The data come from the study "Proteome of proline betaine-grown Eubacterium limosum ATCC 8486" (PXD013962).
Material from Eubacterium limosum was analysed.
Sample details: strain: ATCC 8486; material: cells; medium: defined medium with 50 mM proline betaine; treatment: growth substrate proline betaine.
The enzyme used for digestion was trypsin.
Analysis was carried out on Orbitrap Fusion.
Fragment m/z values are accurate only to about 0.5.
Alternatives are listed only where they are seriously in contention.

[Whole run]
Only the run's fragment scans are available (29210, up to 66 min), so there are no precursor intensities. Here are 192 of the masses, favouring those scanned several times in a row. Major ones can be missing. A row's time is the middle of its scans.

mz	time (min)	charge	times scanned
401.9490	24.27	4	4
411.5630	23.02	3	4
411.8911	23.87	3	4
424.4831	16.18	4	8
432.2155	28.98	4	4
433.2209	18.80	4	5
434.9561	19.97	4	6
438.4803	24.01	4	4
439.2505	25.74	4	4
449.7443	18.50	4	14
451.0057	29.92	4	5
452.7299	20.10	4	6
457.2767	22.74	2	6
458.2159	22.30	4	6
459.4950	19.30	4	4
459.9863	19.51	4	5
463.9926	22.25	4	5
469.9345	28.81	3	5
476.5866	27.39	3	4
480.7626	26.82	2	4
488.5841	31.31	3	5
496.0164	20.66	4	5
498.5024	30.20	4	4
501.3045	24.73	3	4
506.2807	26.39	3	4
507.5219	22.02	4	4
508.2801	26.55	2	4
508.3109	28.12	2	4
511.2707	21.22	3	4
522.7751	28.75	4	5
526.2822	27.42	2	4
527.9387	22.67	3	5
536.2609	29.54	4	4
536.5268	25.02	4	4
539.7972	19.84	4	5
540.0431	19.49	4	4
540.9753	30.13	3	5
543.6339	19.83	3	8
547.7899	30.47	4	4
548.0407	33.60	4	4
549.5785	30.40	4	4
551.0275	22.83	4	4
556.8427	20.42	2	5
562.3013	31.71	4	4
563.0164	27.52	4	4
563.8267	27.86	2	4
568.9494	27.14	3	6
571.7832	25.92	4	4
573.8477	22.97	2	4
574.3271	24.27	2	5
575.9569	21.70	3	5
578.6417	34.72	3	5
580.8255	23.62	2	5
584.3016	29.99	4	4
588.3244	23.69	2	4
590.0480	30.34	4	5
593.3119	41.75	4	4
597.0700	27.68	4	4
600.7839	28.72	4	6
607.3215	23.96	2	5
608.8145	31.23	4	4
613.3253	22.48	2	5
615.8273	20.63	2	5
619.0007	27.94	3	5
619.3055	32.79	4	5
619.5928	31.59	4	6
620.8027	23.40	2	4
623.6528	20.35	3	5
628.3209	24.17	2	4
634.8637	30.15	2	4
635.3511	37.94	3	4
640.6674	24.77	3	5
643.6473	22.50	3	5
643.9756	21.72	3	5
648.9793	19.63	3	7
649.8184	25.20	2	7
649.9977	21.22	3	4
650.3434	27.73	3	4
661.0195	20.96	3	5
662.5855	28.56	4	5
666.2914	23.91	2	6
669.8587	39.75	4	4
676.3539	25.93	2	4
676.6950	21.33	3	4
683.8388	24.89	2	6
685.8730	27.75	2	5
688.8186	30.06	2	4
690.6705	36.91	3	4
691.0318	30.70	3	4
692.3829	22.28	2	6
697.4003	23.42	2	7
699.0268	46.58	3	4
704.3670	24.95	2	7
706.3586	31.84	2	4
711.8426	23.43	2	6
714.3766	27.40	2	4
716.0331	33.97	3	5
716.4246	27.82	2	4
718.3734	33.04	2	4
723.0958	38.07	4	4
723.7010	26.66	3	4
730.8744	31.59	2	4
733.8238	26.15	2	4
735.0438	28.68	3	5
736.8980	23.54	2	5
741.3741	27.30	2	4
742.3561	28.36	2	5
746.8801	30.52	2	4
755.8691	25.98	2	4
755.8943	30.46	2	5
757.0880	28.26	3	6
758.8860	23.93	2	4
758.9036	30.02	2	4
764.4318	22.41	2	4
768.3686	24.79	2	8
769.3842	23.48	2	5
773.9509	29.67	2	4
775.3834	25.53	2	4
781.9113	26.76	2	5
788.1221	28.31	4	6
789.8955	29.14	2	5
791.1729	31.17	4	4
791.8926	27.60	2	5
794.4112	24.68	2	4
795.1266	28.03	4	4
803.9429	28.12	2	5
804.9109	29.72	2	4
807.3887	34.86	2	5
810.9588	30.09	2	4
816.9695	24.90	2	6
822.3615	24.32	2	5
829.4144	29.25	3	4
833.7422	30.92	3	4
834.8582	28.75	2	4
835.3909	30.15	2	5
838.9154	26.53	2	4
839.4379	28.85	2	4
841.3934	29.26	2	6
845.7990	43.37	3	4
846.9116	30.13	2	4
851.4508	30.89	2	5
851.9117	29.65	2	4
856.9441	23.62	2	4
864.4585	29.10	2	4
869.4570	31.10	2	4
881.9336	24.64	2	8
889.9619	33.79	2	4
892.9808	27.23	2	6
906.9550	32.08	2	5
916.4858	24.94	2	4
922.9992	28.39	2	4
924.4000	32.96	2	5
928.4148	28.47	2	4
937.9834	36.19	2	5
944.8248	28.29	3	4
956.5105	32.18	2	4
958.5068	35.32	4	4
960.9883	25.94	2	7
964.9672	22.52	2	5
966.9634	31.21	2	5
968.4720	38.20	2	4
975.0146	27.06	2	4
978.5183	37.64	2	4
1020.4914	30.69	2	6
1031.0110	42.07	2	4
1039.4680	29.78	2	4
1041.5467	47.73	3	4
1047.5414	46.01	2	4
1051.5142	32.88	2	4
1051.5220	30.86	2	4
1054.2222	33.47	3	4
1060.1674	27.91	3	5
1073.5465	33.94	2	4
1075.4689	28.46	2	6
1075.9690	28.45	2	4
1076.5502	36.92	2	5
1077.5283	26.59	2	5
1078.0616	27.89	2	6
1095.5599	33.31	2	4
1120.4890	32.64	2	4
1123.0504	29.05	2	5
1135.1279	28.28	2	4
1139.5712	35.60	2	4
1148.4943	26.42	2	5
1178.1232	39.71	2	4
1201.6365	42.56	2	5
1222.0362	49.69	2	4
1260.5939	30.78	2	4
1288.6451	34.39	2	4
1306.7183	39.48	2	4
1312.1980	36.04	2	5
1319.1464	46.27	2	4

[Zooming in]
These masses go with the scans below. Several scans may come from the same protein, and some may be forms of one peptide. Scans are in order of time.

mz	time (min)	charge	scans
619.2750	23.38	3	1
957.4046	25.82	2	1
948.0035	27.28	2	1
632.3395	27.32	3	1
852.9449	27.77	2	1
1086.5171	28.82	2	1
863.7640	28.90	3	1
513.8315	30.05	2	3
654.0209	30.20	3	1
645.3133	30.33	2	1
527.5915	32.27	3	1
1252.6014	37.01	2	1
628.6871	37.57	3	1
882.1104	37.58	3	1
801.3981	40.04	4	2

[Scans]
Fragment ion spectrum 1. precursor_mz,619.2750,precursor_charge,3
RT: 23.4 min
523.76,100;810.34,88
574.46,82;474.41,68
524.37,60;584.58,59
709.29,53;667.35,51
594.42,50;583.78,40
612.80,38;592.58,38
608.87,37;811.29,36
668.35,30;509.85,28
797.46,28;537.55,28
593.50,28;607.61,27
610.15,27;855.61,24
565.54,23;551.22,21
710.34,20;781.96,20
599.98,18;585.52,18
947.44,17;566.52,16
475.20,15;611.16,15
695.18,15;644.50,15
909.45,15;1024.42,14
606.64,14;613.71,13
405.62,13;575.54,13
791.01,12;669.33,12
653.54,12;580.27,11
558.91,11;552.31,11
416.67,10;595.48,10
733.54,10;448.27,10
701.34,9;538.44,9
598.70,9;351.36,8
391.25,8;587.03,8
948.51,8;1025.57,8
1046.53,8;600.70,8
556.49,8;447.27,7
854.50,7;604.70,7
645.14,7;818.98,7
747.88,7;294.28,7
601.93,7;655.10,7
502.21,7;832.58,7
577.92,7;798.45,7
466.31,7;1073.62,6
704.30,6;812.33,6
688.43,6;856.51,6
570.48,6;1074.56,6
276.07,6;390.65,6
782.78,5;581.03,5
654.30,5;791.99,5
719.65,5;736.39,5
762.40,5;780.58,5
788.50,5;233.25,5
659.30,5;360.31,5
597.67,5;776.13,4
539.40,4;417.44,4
Matched peaks: 551.22 -> y4; 709.29 -> y6 +SA; 810.34 -> y7 +T; 405.62 -> y7++; 909.45 -> y8 +V; 1024.42 -> y9 +D; 294.28 -> b2 +RH; 701.34 -> b5 +PFY; 351.36 -> b5++; 832.58 -> b6 +M; 416.67 -> b6++; 947.44 -> b7 +D; 474.41 -> b7++; 1046.53 -> b8 +V; 523.76 -> b8++; 574.46 -> b9++ +T; 653.54 -> b11++ +SA; 791.01 -> b13++ +C[Carbamidomethyl]D; 855.61 -> b14++ +E; 608.87 -> b10-H2O++; 644.50 -> b11-H2O++; 391.25 -> y3 or b3; 733.54 -> y12++ or b12++; 781.96 -> y13++ or b13-H2O++; 710.34 -> y6 isotope; 811.29 -> y7 isotope; 948.51 -> b7 isotope; 1025.57 -> y9 isotope
Candidate: RHPFYMDVTSAC[Carbamidomethyl]DEK, probability 0.99

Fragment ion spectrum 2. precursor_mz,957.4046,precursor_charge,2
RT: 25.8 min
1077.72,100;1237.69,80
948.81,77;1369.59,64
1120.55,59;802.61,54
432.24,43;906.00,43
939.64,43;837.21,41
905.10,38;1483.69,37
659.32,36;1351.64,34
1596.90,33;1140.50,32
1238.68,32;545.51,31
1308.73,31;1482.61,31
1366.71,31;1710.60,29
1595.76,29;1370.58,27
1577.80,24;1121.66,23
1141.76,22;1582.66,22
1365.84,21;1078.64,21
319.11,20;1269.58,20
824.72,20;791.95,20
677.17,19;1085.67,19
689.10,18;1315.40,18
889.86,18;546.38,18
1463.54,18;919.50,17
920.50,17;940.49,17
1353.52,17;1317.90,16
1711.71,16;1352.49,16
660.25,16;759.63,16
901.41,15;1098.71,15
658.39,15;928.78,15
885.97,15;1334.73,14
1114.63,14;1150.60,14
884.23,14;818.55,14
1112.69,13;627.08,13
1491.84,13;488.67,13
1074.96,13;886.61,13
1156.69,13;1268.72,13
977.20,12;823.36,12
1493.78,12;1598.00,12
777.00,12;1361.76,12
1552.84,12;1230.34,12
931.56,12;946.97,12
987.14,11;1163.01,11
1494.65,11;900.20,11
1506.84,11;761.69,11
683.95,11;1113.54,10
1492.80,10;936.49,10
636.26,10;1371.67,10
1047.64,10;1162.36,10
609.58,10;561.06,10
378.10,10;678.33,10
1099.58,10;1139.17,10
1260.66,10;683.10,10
Matched peaks: 319.11 -> y3 +DGK; 432.24 -> y4 +I; 545.51 -> y5 +I; 658.39 -> y6 +I; 759.63 -> y7 +T; 919.50 -> y8 +C[Carbamidomethyl]; 1077.72 -> y10 +GT; 1237.69 -> y11 +C[Carbamidomethyl]; 1308.73 -> y12 +A; 1365.84 -> y13 +G; 900.20 -> y17++; 677.17 -> b7; 837.21 -> b8 +C[Carbamidomethyl]; 1369.59 -> b13; 1482.61 -> b14 +I; 1595.76 -> b15 +I; 1710.60 -> b16 +D; 659.32 -> b7-H2O; 1351.64 -> b13-H2O; 1577.80 -> b15-H2O; 948.81 -> prec-H2O++; 660.25 -> b7-H2O isotope; 678.33 -> b7 isotope; 1078.64 -> y10 isotope; 1238.68 -> y11 isotope; 1352.49 -> b13-H2O isotope; 1370.58 -> b13 isotope; 1596.90 -> b15 isotope; 1711.71 -> b16 isotope
Candidate: DGC[Carbamidomethyl]SEGAC[Carbamidomethyl]GTC[Carbamidomethyl]TIIIDGK, probability 0.99

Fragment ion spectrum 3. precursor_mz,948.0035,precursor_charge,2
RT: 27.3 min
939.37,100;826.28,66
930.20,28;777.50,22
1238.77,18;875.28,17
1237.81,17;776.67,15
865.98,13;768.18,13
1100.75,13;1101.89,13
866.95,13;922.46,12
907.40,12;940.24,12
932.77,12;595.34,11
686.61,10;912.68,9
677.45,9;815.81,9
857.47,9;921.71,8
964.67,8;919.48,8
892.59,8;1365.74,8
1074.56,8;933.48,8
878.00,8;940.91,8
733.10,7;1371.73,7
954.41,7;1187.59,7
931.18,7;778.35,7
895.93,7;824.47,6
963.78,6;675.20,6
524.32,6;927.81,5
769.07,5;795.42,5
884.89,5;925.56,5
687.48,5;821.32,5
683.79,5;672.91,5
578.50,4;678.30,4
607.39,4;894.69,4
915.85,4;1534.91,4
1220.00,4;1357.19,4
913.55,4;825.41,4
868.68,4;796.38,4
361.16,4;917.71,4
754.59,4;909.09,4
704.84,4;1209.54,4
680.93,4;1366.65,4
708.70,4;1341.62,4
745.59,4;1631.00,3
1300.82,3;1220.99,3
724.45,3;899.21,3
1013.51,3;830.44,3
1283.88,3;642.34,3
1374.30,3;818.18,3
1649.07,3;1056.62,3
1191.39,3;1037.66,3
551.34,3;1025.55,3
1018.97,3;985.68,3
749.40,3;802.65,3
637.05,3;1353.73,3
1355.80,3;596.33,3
Matched peaks: 524.32 -> y4; 595.34 -> y5 +A; 708.70 -> y6 +I; 892.59 -> y8 +AL; 963.78 -> y9 +A; 1100.75 -> y10 +H; 1237.81 -> y11 +H; 1365.74 -> y12 +Q; 776.67 -> y14++ +SV; 826.28 -> y15++ +V; 795.42 -> b7; 1074.56 -> b10 +HAA; 1187.59 -> b11 +L; 1300.82 -> b12 +I; 1371.73 -> b13 +A; 686.61 -> b13++; 578.50 -> y5-NH3; 777.50 -> b7-H2O; 1056.62 -> b10-H2O; 1353.73 -> b13-H2O; 1631.00 -> b15-NH3; 939.37 -> prec-H2O++; 596.33 -> y5 isotope; 1366.65 -> y12 isotope
Candidate: EDVSVQHHAALIAYLTK, probability 0.99

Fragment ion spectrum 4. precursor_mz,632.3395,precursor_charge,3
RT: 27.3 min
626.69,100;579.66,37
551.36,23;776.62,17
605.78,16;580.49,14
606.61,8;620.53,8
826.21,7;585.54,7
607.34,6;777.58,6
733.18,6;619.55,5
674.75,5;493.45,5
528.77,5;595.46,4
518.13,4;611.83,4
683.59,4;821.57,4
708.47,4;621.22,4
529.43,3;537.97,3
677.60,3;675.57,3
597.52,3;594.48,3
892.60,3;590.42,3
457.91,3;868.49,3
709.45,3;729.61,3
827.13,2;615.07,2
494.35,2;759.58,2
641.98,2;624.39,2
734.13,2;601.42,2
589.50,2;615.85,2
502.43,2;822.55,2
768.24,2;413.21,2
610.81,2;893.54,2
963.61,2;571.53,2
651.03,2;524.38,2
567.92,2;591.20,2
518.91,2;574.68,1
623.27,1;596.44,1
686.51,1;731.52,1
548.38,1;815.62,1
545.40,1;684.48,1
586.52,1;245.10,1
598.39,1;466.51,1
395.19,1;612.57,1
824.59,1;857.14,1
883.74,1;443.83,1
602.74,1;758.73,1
Same neutral mass as scan 3, at another charge and at about the same time. Recurring here: scan 3's y5, y6, y8, y14++ and y15++.
Matched peaks: 595.46 -> y5; 708.47 -> y6 +I; 821.57 -> y7 +L; 892.60 -> y8 +A; 619.55 -> y11++ +HHA; 683.59 -> y12++ +Q; 733.18 -> y13++ +V; 776.62 -> y14++ +S; 826.21 -> y15++ +V; 537.97 -> b10++; 594.48 -> b11++ +L; 626.69 -> prec-H2O+++; 596.44 -> y5 isotope; 709.45 -> y6 isotope; 822.55 -> y7 isotope; 893.54 -> y8 isotope
Candidate: EDVSVQHHAALIAYLTK, probability 0.99

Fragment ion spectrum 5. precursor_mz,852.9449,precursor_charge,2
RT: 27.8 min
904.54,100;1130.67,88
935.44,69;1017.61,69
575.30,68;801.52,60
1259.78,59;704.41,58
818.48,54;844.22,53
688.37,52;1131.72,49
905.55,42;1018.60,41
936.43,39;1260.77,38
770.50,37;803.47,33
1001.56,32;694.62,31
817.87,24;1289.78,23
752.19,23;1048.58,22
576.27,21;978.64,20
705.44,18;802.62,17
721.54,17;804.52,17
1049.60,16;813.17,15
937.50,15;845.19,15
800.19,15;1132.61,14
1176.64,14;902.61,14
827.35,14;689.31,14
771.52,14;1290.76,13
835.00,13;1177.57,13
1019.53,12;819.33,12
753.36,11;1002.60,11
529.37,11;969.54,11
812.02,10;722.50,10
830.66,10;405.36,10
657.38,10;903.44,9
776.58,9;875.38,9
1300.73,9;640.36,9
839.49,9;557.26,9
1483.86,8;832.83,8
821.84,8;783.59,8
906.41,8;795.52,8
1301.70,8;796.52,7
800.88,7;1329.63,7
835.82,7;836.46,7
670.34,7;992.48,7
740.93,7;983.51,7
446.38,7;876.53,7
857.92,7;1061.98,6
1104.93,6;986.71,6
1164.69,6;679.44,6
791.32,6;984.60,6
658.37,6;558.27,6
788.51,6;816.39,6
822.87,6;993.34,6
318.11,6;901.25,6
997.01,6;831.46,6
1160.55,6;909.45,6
Matched peaks: 405.36 -> y3 +TER; 704.41 -> y6 +EGL; 803.47 -> y7 +V; 904.54 -> y8 +T; 1017.61 -> y9 +I; 1130.67 -> y10 +I; 1259.78 -> y11 +E; 694.62 -> y12++ +K; 752.19 -> y13++ +D; 318.11 -> b3 +MAD; 446.38 -> b4 +K; 688.37 -> b6 +EI; 801.52 -> b7 +I; 902.61 -> b8 +T; 1001.56 -> b9 +V; 1300.73 -> b12 +EGL; 557.26 -> b5-H2O; 670.34 -> b6-H2O; 983.51 -> b9-H2O; 575.30 -> b5 or y5; 844.22 -> prec-H2O++; 689.31 -> b6 isotope; 705.44 -> y6 isotope; 802.62 -> b7 isotope; 804.52 -> y7 isotope; 903.44 -> b8 isotope; 905.55 -> y8 isotope; 1002.60 -> b9 isotope; 1018.60 -> y9 isotope; 1131.72 -> y10 isotope; 1260.77 -> y11 isotope; 1301.70 -> b12 isotope
Candidate: MADKEIITVEGLTER, probability 0.99

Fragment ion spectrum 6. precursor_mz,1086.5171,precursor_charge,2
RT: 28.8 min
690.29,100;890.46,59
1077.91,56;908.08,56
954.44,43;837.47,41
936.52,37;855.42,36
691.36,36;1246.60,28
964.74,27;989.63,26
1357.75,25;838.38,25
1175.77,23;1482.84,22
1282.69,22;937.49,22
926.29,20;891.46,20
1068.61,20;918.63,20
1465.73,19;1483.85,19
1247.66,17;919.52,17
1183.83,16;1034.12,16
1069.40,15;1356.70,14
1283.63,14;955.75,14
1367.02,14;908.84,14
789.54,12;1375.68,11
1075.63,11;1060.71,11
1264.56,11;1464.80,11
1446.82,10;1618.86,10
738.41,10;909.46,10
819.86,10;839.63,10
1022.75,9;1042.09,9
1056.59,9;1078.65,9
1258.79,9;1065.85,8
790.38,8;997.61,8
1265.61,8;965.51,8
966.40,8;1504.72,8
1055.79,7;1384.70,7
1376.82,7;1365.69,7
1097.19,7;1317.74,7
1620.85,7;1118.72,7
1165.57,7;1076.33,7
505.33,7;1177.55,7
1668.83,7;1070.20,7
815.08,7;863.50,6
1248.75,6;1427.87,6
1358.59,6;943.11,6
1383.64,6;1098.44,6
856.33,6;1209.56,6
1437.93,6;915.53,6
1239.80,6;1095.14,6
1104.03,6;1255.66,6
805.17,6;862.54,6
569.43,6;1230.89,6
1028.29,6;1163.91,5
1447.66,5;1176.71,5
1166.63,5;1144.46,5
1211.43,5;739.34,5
Matched peaks: 505.33 -> y4; 690.29 -> y6 +GQ; 789.54 -> y7 +V; 890.46 -> y8 +T; 989.63 -> y9 +V; 1118.72 -> y10 +E; 1175.77 -> y11 +G; 1246.60 -> y12 +A; 1375.68 -> y13 +E; 1504.72 -> y14 +E; 1618.86 -> y15 +N; 908.08 -> y17++ +PV; 964.74 -> y18++ +L; 926.29 -> b8; 997.61 -> b9 +A; 1282.69 -> b12 +GEV; 1383.64 -> b13 +T; 1482.84 -> b14 +V; 1357.75 -> y13-H2O; 909.46 -> b8-NH3; 1165.57 -> b11-H2O; 1264.56 -> b12-H2O; 1365.69 -> b13-H2O; 1464.80 -> b14-H2O; 1465.73 -> b14-NH3; 1077.91 -> prec-H2O++; 691.36 -> y6 isotope; 891.46 -> y8 isotope; 1176.71 -> y11 isotope; 1247.66 -> y12 isotope; 1283.63 -> b12 isotope; 1376.82 -> y13 isotope; 1483.85 -> b14 isotope
Candidate: EDLPVNEEAGEVTVGQAMQR, probability 0.99

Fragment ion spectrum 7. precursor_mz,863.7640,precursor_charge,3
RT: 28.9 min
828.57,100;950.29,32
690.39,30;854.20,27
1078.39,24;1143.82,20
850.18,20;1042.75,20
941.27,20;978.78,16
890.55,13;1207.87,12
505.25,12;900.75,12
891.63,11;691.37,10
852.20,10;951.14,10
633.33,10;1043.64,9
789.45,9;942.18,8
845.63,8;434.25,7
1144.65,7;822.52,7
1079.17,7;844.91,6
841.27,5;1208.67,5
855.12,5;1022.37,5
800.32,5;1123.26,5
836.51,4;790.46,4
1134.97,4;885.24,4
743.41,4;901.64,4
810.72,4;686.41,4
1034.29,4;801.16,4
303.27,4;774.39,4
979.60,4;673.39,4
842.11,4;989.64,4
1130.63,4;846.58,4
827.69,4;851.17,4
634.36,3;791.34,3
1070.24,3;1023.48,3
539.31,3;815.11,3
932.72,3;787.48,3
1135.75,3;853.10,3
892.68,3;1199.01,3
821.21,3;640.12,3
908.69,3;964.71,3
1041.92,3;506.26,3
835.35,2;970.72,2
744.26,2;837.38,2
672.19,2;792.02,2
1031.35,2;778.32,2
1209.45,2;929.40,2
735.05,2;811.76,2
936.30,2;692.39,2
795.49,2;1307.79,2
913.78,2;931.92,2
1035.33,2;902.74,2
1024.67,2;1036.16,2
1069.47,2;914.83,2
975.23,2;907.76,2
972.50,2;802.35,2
Matched peaks: 303.27 -> y2 +QR; 434.25 -> y3 +M; 505.25 -> y4 +A; 633.33 -> y5 +Q; 690.39 -> y6 +G; 789.45 -> y7 +V; 890.55 -> y8 +T; 989.64 -> y9 +V; 774.39 -> b6; 850.18 -> b15++; 900.75 -> b16++ +T; 950.29 -> b17++ +V; 978.78 -> b18++ +G; 1042.75 -> b19++ +Q; 1078.39 -> b20++ +A; 1143.82 -> b21++ +M; 1207.87 -> b22++ +Q; 673.39 -> y6-NH3; 941.27 -> b17-H2O++; 506.26 -> y4 isotope; 634.36 -> y5 isotope; 691.37 -> y6 isotope; 790.46 -> y7 isotope
Candidate: IFREDLPVNEEAGEVTVGQAMQR via the M+1 peak, probability 0.98

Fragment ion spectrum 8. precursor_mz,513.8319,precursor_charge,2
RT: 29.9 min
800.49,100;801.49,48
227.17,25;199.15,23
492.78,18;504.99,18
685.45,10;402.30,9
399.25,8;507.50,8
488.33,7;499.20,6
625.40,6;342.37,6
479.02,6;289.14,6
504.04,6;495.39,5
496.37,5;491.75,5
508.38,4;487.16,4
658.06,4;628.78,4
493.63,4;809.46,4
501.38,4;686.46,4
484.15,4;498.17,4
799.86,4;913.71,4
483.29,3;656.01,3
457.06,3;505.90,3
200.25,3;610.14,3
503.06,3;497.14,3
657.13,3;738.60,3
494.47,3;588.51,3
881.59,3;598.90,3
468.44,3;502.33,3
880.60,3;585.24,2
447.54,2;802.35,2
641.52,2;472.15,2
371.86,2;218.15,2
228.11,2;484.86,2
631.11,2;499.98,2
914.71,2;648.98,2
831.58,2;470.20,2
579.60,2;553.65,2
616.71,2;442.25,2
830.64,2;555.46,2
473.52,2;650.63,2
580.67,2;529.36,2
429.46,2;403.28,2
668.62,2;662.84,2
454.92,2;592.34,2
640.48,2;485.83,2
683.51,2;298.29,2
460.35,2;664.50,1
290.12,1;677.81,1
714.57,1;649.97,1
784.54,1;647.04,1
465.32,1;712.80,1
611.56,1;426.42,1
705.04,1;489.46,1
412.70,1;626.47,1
Matched peaks: 218.15 -> y2 +AK; 289.14 -> y3 +A; 402.30 -> y4 +L; 685.45 -> y7 +GIL; 800.49 -> y8 +D; 227.17 -> b2 +II; 399.25 -> b4 +DG; 625.40 -> b6 +IL; 738.60 -> b7 +L; 809.46 -> b8 +A; 880.60 -> b9 +A; 199.15 -> a2; 504.99 -> prec-H2O++; 403.28 -> y4 isotope; 626.47 -> b6 isotope; 686.46 -> y7 isotope; 801.49 -> y8 isotope
Candidate: IIDGILLAAK, probability 0.99

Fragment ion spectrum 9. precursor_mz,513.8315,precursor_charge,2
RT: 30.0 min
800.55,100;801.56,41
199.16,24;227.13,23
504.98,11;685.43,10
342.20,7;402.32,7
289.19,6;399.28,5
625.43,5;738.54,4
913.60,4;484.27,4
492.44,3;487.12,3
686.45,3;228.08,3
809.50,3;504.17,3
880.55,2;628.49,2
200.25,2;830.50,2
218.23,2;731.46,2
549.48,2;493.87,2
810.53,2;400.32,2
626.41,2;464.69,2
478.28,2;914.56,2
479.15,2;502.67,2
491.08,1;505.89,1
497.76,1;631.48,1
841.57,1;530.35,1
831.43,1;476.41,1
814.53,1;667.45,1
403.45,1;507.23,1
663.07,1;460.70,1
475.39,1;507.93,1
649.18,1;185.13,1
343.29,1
The same precursor as scan 8 and at about the same time. Recurring here: scan 8's b7, b8, b9, y2, y3, y4, y7 and y8.
Matched peaks: 218.23 -> y2 +AK; 289.19 -> y3 +A; 402.32 -> y4 +L; 628.49 -> y6 +IL; 685.43 -> y7 +G; 800.55 -> y8 +D; 913.60 -> y9 +I; 227.13 -> b2 +II; 342.20 -> b3 +D; 399.28 -> b4 +G; 625.43 -> b6 +IL; 738.54 -> b7 +L; 809.50 -> b8 +A; 880.55 -> b9 +A; 199.16 -> a2; 484.27 -> a5; 504.98 -> prec-H2O++; 400.32 -> b4 isotope; 403.45 -> y4 isotope; 626.41 -> b6 isotope; 686.45 -> y7 isotope; 801.56 -> y8 isotope; 914.56 -> y9 isotope
Candidate: IIDGILLAAK, probability 0.99

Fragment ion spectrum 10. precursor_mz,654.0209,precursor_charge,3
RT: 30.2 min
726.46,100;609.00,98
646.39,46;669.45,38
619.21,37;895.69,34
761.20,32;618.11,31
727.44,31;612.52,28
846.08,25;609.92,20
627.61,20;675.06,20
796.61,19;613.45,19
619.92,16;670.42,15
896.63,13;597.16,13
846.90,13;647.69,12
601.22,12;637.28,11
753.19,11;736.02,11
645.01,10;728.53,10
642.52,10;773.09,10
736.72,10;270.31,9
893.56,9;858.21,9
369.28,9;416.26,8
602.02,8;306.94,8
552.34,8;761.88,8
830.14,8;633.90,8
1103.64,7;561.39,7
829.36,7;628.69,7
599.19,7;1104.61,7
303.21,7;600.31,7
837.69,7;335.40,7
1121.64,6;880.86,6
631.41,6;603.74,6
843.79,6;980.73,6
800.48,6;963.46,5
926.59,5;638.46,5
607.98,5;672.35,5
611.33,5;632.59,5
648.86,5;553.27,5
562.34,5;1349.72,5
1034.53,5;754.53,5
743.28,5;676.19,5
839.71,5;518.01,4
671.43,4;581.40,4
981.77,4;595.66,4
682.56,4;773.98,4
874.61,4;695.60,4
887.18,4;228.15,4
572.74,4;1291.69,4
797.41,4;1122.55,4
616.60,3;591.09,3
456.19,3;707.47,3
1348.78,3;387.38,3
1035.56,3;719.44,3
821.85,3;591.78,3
Matched peaks: 303.21 -> y2 +QR; 416.26 -> y3 +L; 612.52 -> y5 +PV; 306.94 -> y5++; 669.45 -> y6 +G; 726.46 -> y7 +G; 926.59 -> y9 +SL; 616.60 -> y12++ +AYA; 645.01 -> y13++ +G; 695.60 -> y14++ +T; 753.19 -> y15++ +D; 796.61 -> y16++ +S; 846.08 -> y17++ +V; 895.69 -> y18++ +V; 270.31 -> b3 +AVV; 369.28 -> b4 +V; 456.19 -> b5 +S; 672.35 -> b7 +DT; 800.48 -> b9 +GA; 963.46 -> b10 +Y; 1034.53 -> b11 +A; 1121.64 -> b12 +S; 618.11 -> b13++ +L; 1291.69 -> b14 +G; 646.39 -> b14++; 1348.78 -> b15 +G; 675.06 -> b15++; 773.09 -> b17++ +PV; 893.56 -> b19++ +LQ; 609.00 -> b13-H2O++; 637.28 -> b14-H2O++; 670.42 -> y6 isotope; 727.44 -> y7 isotope; 1035.56 -> b11 isotope; 1122.55 -> b12 isotope
Candidate: AVVVSDTGAYASLGGPVLQR, probability 0.99

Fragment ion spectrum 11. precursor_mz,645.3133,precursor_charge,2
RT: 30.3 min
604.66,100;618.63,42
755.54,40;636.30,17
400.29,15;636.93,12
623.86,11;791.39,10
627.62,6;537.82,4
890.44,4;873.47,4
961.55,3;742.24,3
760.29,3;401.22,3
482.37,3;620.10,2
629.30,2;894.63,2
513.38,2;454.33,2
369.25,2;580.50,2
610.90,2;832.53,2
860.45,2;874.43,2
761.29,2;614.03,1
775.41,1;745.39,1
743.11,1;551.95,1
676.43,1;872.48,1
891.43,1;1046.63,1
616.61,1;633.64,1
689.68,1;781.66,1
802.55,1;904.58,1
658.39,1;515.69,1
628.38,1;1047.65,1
Matched peaks: 400.29 -> y4; 513.38 -> y5 +I; 890.44 -> b7; 629.30 -> b5-NH3; 760.29 -> b6-NH3; 873.47 -> b7-NH3; 636.30 -> prec-H2O++; 401.22 -> y4 isotope; 761.29 -> b6-NH3 isotope; 874.43 -> b7-NH3 isotope; 891.43 -> b7 isotope
Candidate: QDWDTMIPVGK, probability 0.99

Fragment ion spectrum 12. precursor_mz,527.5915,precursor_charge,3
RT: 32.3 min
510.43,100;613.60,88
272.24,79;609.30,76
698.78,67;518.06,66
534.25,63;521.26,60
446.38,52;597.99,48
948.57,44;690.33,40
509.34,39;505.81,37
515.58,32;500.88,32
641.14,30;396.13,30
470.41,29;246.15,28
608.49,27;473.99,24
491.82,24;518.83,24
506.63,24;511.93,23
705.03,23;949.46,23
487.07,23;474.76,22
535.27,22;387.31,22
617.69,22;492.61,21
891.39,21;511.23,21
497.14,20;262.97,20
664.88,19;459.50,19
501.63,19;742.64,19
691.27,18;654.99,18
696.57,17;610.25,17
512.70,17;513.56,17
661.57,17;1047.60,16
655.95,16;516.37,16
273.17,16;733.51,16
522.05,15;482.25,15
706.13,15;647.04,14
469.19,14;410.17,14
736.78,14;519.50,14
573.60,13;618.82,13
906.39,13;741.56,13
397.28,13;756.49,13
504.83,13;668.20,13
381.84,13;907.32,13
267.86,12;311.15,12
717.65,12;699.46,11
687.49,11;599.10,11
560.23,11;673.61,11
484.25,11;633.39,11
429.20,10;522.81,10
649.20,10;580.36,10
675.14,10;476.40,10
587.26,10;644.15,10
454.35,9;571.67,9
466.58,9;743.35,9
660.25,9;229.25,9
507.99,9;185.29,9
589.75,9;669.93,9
Matched peaks: 272.24 -> y2 +PR; 387.31 -> y3 +D; 534.25 -> y4 +F; 633.39 -> y5 +V; 690.33 -> y6 +G; 410.17 -> y7++ +E; 741.56 -> y12++; 229.25 -> b2 +VE; 521.26 -> b4 +YE; 381.84 -> b6++ +QL; 891.39 -> b7 +E; 446.38 -> b7++; 948.57 -> b8 +G; 1047.60 -> b9 +V; 597.99 -> b10++ +F; 535.27 -> y4 isotope; 691.27 -> y6 isotope; 949.46 -> b8 isotope
Candidate: VEYEQLEGVFDPR, probability 0.99

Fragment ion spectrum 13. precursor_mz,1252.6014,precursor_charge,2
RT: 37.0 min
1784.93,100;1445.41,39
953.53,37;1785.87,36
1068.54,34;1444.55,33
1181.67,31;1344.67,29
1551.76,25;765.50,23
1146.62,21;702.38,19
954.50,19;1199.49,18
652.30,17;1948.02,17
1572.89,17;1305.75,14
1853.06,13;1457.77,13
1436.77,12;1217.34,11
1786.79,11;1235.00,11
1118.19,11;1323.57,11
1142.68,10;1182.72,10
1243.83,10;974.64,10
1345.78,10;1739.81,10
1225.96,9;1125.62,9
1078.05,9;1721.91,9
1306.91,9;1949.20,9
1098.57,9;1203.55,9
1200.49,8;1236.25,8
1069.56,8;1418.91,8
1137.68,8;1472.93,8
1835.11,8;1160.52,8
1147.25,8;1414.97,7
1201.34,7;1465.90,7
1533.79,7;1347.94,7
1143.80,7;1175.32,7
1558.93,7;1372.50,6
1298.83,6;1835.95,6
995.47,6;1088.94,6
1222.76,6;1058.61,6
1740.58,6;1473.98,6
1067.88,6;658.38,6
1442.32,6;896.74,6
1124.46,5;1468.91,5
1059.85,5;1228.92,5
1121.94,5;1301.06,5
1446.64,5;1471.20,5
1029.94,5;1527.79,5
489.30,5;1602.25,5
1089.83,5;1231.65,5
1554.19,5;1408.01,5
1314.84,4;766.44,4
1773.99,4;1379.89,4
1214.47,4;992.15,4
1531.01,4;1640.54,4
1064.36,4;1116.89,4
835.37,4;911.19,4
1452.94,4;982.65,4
Matched peaks: 489.30 -> y5; 652.30 -> y6 +Y; 765.50 -> y7 +I; 953.53 -> y9 +GM; 1068.54 -> y10 +D; 1181.67 -> y11 +L; 1344.67 -> y12 +Y; 1457.77 -> y13 +L; 1572.89 -> y14 +D; 1784.93 -> y16 +PD; 1948.02 -> y17 +Y; 974.64 -> y17++; 1118.19 -> y20++ +TGE; 1146.62 -> y21++ +G; 1160.52 -> b11; 1323.57 -> b12 +Y; 1436.77 -> b13 +L; 1551.76 -> b14 +D; 1739.81 -> b16 +GM; 1853.06 -> b17 +I; 702.38 -> b7-H2O; 1142.68 -> b11-H2O; 1305.75 -> b12-H2O; 1533.79 -> b14-H2O; 1721.91 -> b16-H2O; 1243.83 -> prec-H2O++; 766.44 -> y7 isotope; 954.50 -> y9 isotope; 1069.56 -> y10 isotope; 1143.80 -> b11-H2O isotope; 1182.72 -> y11 isotope; 1306.91 -> b12-H2O isotope; 1345.78 -> y12 isotope; 1785.87 -> y16 isotope; 1949.20 -> y17 isotope
Candidate: VLGTGEYPDDLYLDGMIYGSAVR, probability 0.99

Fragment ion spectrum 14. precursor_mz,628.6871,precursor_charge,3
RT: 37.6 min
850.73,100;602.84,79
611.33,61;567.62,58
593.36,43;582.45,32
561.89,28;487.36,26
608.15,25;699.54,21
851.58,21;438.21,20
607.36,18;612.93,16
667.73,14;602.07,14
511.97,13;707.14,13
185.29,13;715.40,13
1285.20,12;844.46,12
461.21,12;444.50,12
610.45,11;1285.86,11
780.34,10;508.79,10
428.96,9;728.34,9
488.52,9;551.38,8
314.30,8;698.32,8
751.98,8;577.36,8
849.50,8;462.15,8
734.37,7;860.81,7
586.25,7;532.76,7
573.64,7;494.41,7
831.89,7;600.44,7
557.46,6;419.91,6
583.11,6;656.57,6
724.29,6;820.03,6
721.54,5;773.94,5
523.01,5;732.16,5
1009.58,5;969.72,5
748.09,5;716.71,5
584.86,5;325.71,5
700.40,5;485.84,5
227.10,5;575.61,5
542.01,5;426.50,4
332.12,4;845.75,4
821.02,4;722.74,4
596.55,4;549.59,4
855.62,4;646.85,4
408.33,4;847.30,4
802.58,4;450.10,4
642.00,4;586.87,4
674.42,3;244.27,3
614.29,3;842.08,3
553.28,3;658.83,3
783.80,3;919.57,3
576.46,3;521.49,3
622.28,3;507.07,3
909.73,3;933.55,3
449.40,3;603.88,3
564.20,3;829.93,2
Matched peaks: 487.36 -> y5; 600.44 -> y6 +I; 715.40 -> y7 +D; 844.46 -> y8 +E; 508.79 -> y10++ +TA; 582.45 -> y11++ +F; 667.73 -> y13++ +GI; 850.73 -> y17++; 185.29 -> b2 +AL; 438.21 -> b5 +PGV; 551.38 -> b6 +I; 608.15 -> b7 +G; 721.54 -> b8 +I; 969.72 -> b10 +FT; 699.54 -> b14++; 698.32 -> y7-NH3; 511.97 -> b11-H2O++; 488.52 -> y5 isotope
Candidate: ALPGVIGIFTAEDIPGSVK, probability 0.99

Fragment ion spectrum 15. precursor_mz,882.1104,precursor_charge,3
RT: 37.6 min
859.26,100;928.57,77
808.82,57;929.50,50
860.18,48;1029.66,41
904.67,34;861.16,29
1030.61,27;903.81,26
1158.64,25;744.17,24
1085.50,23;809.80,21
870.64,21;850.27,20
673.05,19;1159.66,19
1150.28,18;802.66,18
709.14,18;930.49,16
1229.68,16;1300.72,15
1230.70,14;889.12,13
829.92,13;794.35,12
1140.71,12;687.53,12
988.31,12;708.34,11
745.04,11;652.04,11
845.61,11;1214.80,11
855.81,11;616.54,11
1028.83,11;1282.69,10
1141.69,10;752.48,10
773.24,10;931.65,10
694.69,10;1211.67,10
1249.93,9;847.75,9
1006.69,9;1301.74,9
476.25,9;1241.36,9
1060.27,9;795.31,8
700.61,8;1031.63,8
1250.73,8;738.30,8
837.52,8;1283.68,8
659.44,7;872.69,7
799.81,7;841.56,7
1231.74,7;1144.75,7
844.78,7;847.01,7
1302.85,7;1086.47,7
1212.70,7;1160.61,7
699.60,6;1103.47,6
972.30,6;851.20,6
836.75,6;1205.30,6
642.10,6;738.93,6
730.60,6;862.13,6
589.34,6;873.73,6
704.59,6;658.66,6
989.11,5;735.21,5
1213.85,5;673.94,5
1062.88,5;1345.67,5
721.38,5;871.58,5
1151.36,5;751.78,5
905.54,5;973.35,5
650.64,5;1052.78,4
Matched peaks: 476.25 -> y4; 589.34 -> y5 +L; 928.57 -> y8 +PEI; 1029.66 -> y9 +T; 1158.64 -> y10 +E; 1229.68 -> y11 +A; 1300.72 -> y12 +A; 700.61 -> y13++ +V; 673.05 -> b12++; 708.34 -> b13++ +A; 744.17 -> b14++ +A; 808.82 -> b15++ +E; 859.26 -> b16++ +T; 1028.83 -> b19++ +PEI; 1249.93 -> b23++; 1211.67 -> y11-H2O; 1140.71 -> b21-H2O++ or y10-H2O; 929.50 -> y8 isotope; 1030.61 -> y9 isotope; 1159.66 -> y10 isotope; 1212.70 -> y11-H2O isotope; 1230.70 -> y11 isotope; 1301.74 -> y12 isotope
Candidate: TTHYIGDAIC[Carbamidomethyl]LVAAETPEILEEAK, probability 0.99

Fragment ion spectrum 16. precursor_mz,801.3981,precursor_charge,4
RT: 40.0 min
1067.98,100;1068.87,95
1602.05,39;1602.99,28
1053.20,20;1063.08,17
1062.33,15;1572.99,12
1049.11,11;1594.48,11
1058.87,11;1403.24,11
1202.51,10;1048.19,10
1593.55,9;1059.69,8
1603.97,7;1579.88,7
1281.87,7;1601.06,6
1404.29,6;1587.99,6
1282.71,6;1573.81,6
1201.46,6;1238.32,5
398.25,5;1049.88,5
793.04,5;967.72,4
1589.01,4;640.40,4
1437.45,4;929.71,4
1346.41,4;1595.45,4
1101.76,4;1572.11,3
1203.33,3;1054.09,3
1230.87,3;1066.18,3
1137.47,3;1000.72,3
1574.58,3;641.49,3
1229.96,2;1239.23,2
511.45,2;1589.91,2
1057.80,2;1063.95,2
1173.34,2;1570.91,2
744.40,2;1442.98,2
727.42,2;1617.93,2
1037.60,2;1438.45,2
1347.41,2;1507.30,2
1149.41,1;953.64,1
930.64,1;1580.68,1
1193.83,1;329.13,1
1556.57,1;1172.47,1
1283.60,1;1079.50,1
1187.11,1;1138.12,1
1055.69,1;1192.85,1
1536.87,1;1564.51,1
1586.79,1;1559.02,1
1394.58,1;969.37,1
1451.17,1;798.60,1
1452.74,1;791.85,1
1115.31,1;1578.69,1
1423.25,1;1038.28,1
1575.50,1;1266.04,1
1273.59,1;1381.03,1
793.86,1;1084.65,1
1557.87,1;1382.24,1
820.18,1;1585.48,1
Matched peaks: none made
Candidate: not identified

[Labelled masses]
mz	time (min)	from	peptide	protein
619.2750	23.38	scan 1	RHPFYMDVTSAC[Carbamidomethyl]DEK	Selenium-dependent xanthine dehydrogenase (A0AAC9QWP9)
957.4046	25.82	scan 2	DGC[Carbamidomethyl]SEGAC[Carbamidomethyl]GTC[Carbamidomethyl]TIIIDGK	Selenium-dependent xanthine dehydrogenase (A0AAC9QWP9)
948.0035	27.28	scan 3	EDVSVQHHAALIAYLTK	Selenium-dependent xanthine dehydrogenase (A0AAC9QWP9)
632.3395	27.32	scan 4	EDVSVQHHAALIAYLTK	Selenium-dependent xanthine dehydrogenase (A0AAC9QWP9)
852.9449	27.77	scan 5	MADKEIITVEGLTER	Selenium-dependent xanthine dehydrogenase (A0AAC9QWP9)
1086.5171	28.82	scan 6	EDLPVNEEAGEVTVGQAMQR	Selenium-dependent xanthine dehydrogenase (A0AAC9QWP9)
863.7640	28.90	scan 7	IFREDLPVNEEAGEVTVGQAMQR via the M+1 peak	Selenium-dependent xanthine dehydrogenase (A0AAC9QWP9)
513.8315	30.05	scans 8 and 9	IIDGILLAAK	Selenium-dependent xanthine dehydrogenase (A0AAC9QWP9)
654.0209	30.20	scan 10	AVVVSDTGAYASLGGPVLQR	Selenium-dependent xanthine dehydrogenase (A0AAC9QWP9)
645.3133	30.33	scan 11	QDWDTMIPVGK	Selenium-dependent xanthine dehydrogenase (A0AAC9QWP9)
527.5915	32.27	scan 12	VEYEQLEGVFDPR	Selenium-dependent xanthine dehydrogenase (A0AAC9QWP9)
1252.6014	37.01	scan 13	VLGTGEYPDDLYLDGMIYGSAVR	Selenium-dependent xanthine dehydrogenase (A0AAC9QWP9)
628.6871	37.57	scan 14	ALPGVIGIFTAEDIPGSVK	Selenium-dependent xanthine dehydrogenase (A0AAC9QWP9)
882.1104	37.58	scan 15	TTHYIGDAIC[Carbamidomethyl]LVAAETPEILEEAK	Selenium-dependent xanthine dehydrogenase (A0AAC9QWP9)
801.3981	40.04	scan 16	not assigned	-

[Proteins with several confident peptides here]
- Scans 1, 2, 3, 4, 5, 6, 7, 8, 9, 10, 11, 12, 13, 14 and 15: 13 peptides of Selenium-dependent xanthine dehydrogenase (B2M23_18880, A0AAC9QWP9). These scans cover residues 34-51, 63-77, 137-169, 176-198, 216-234, 240-274, 279-291, 402-418, 437-451 and 459-478 of its 856 residues.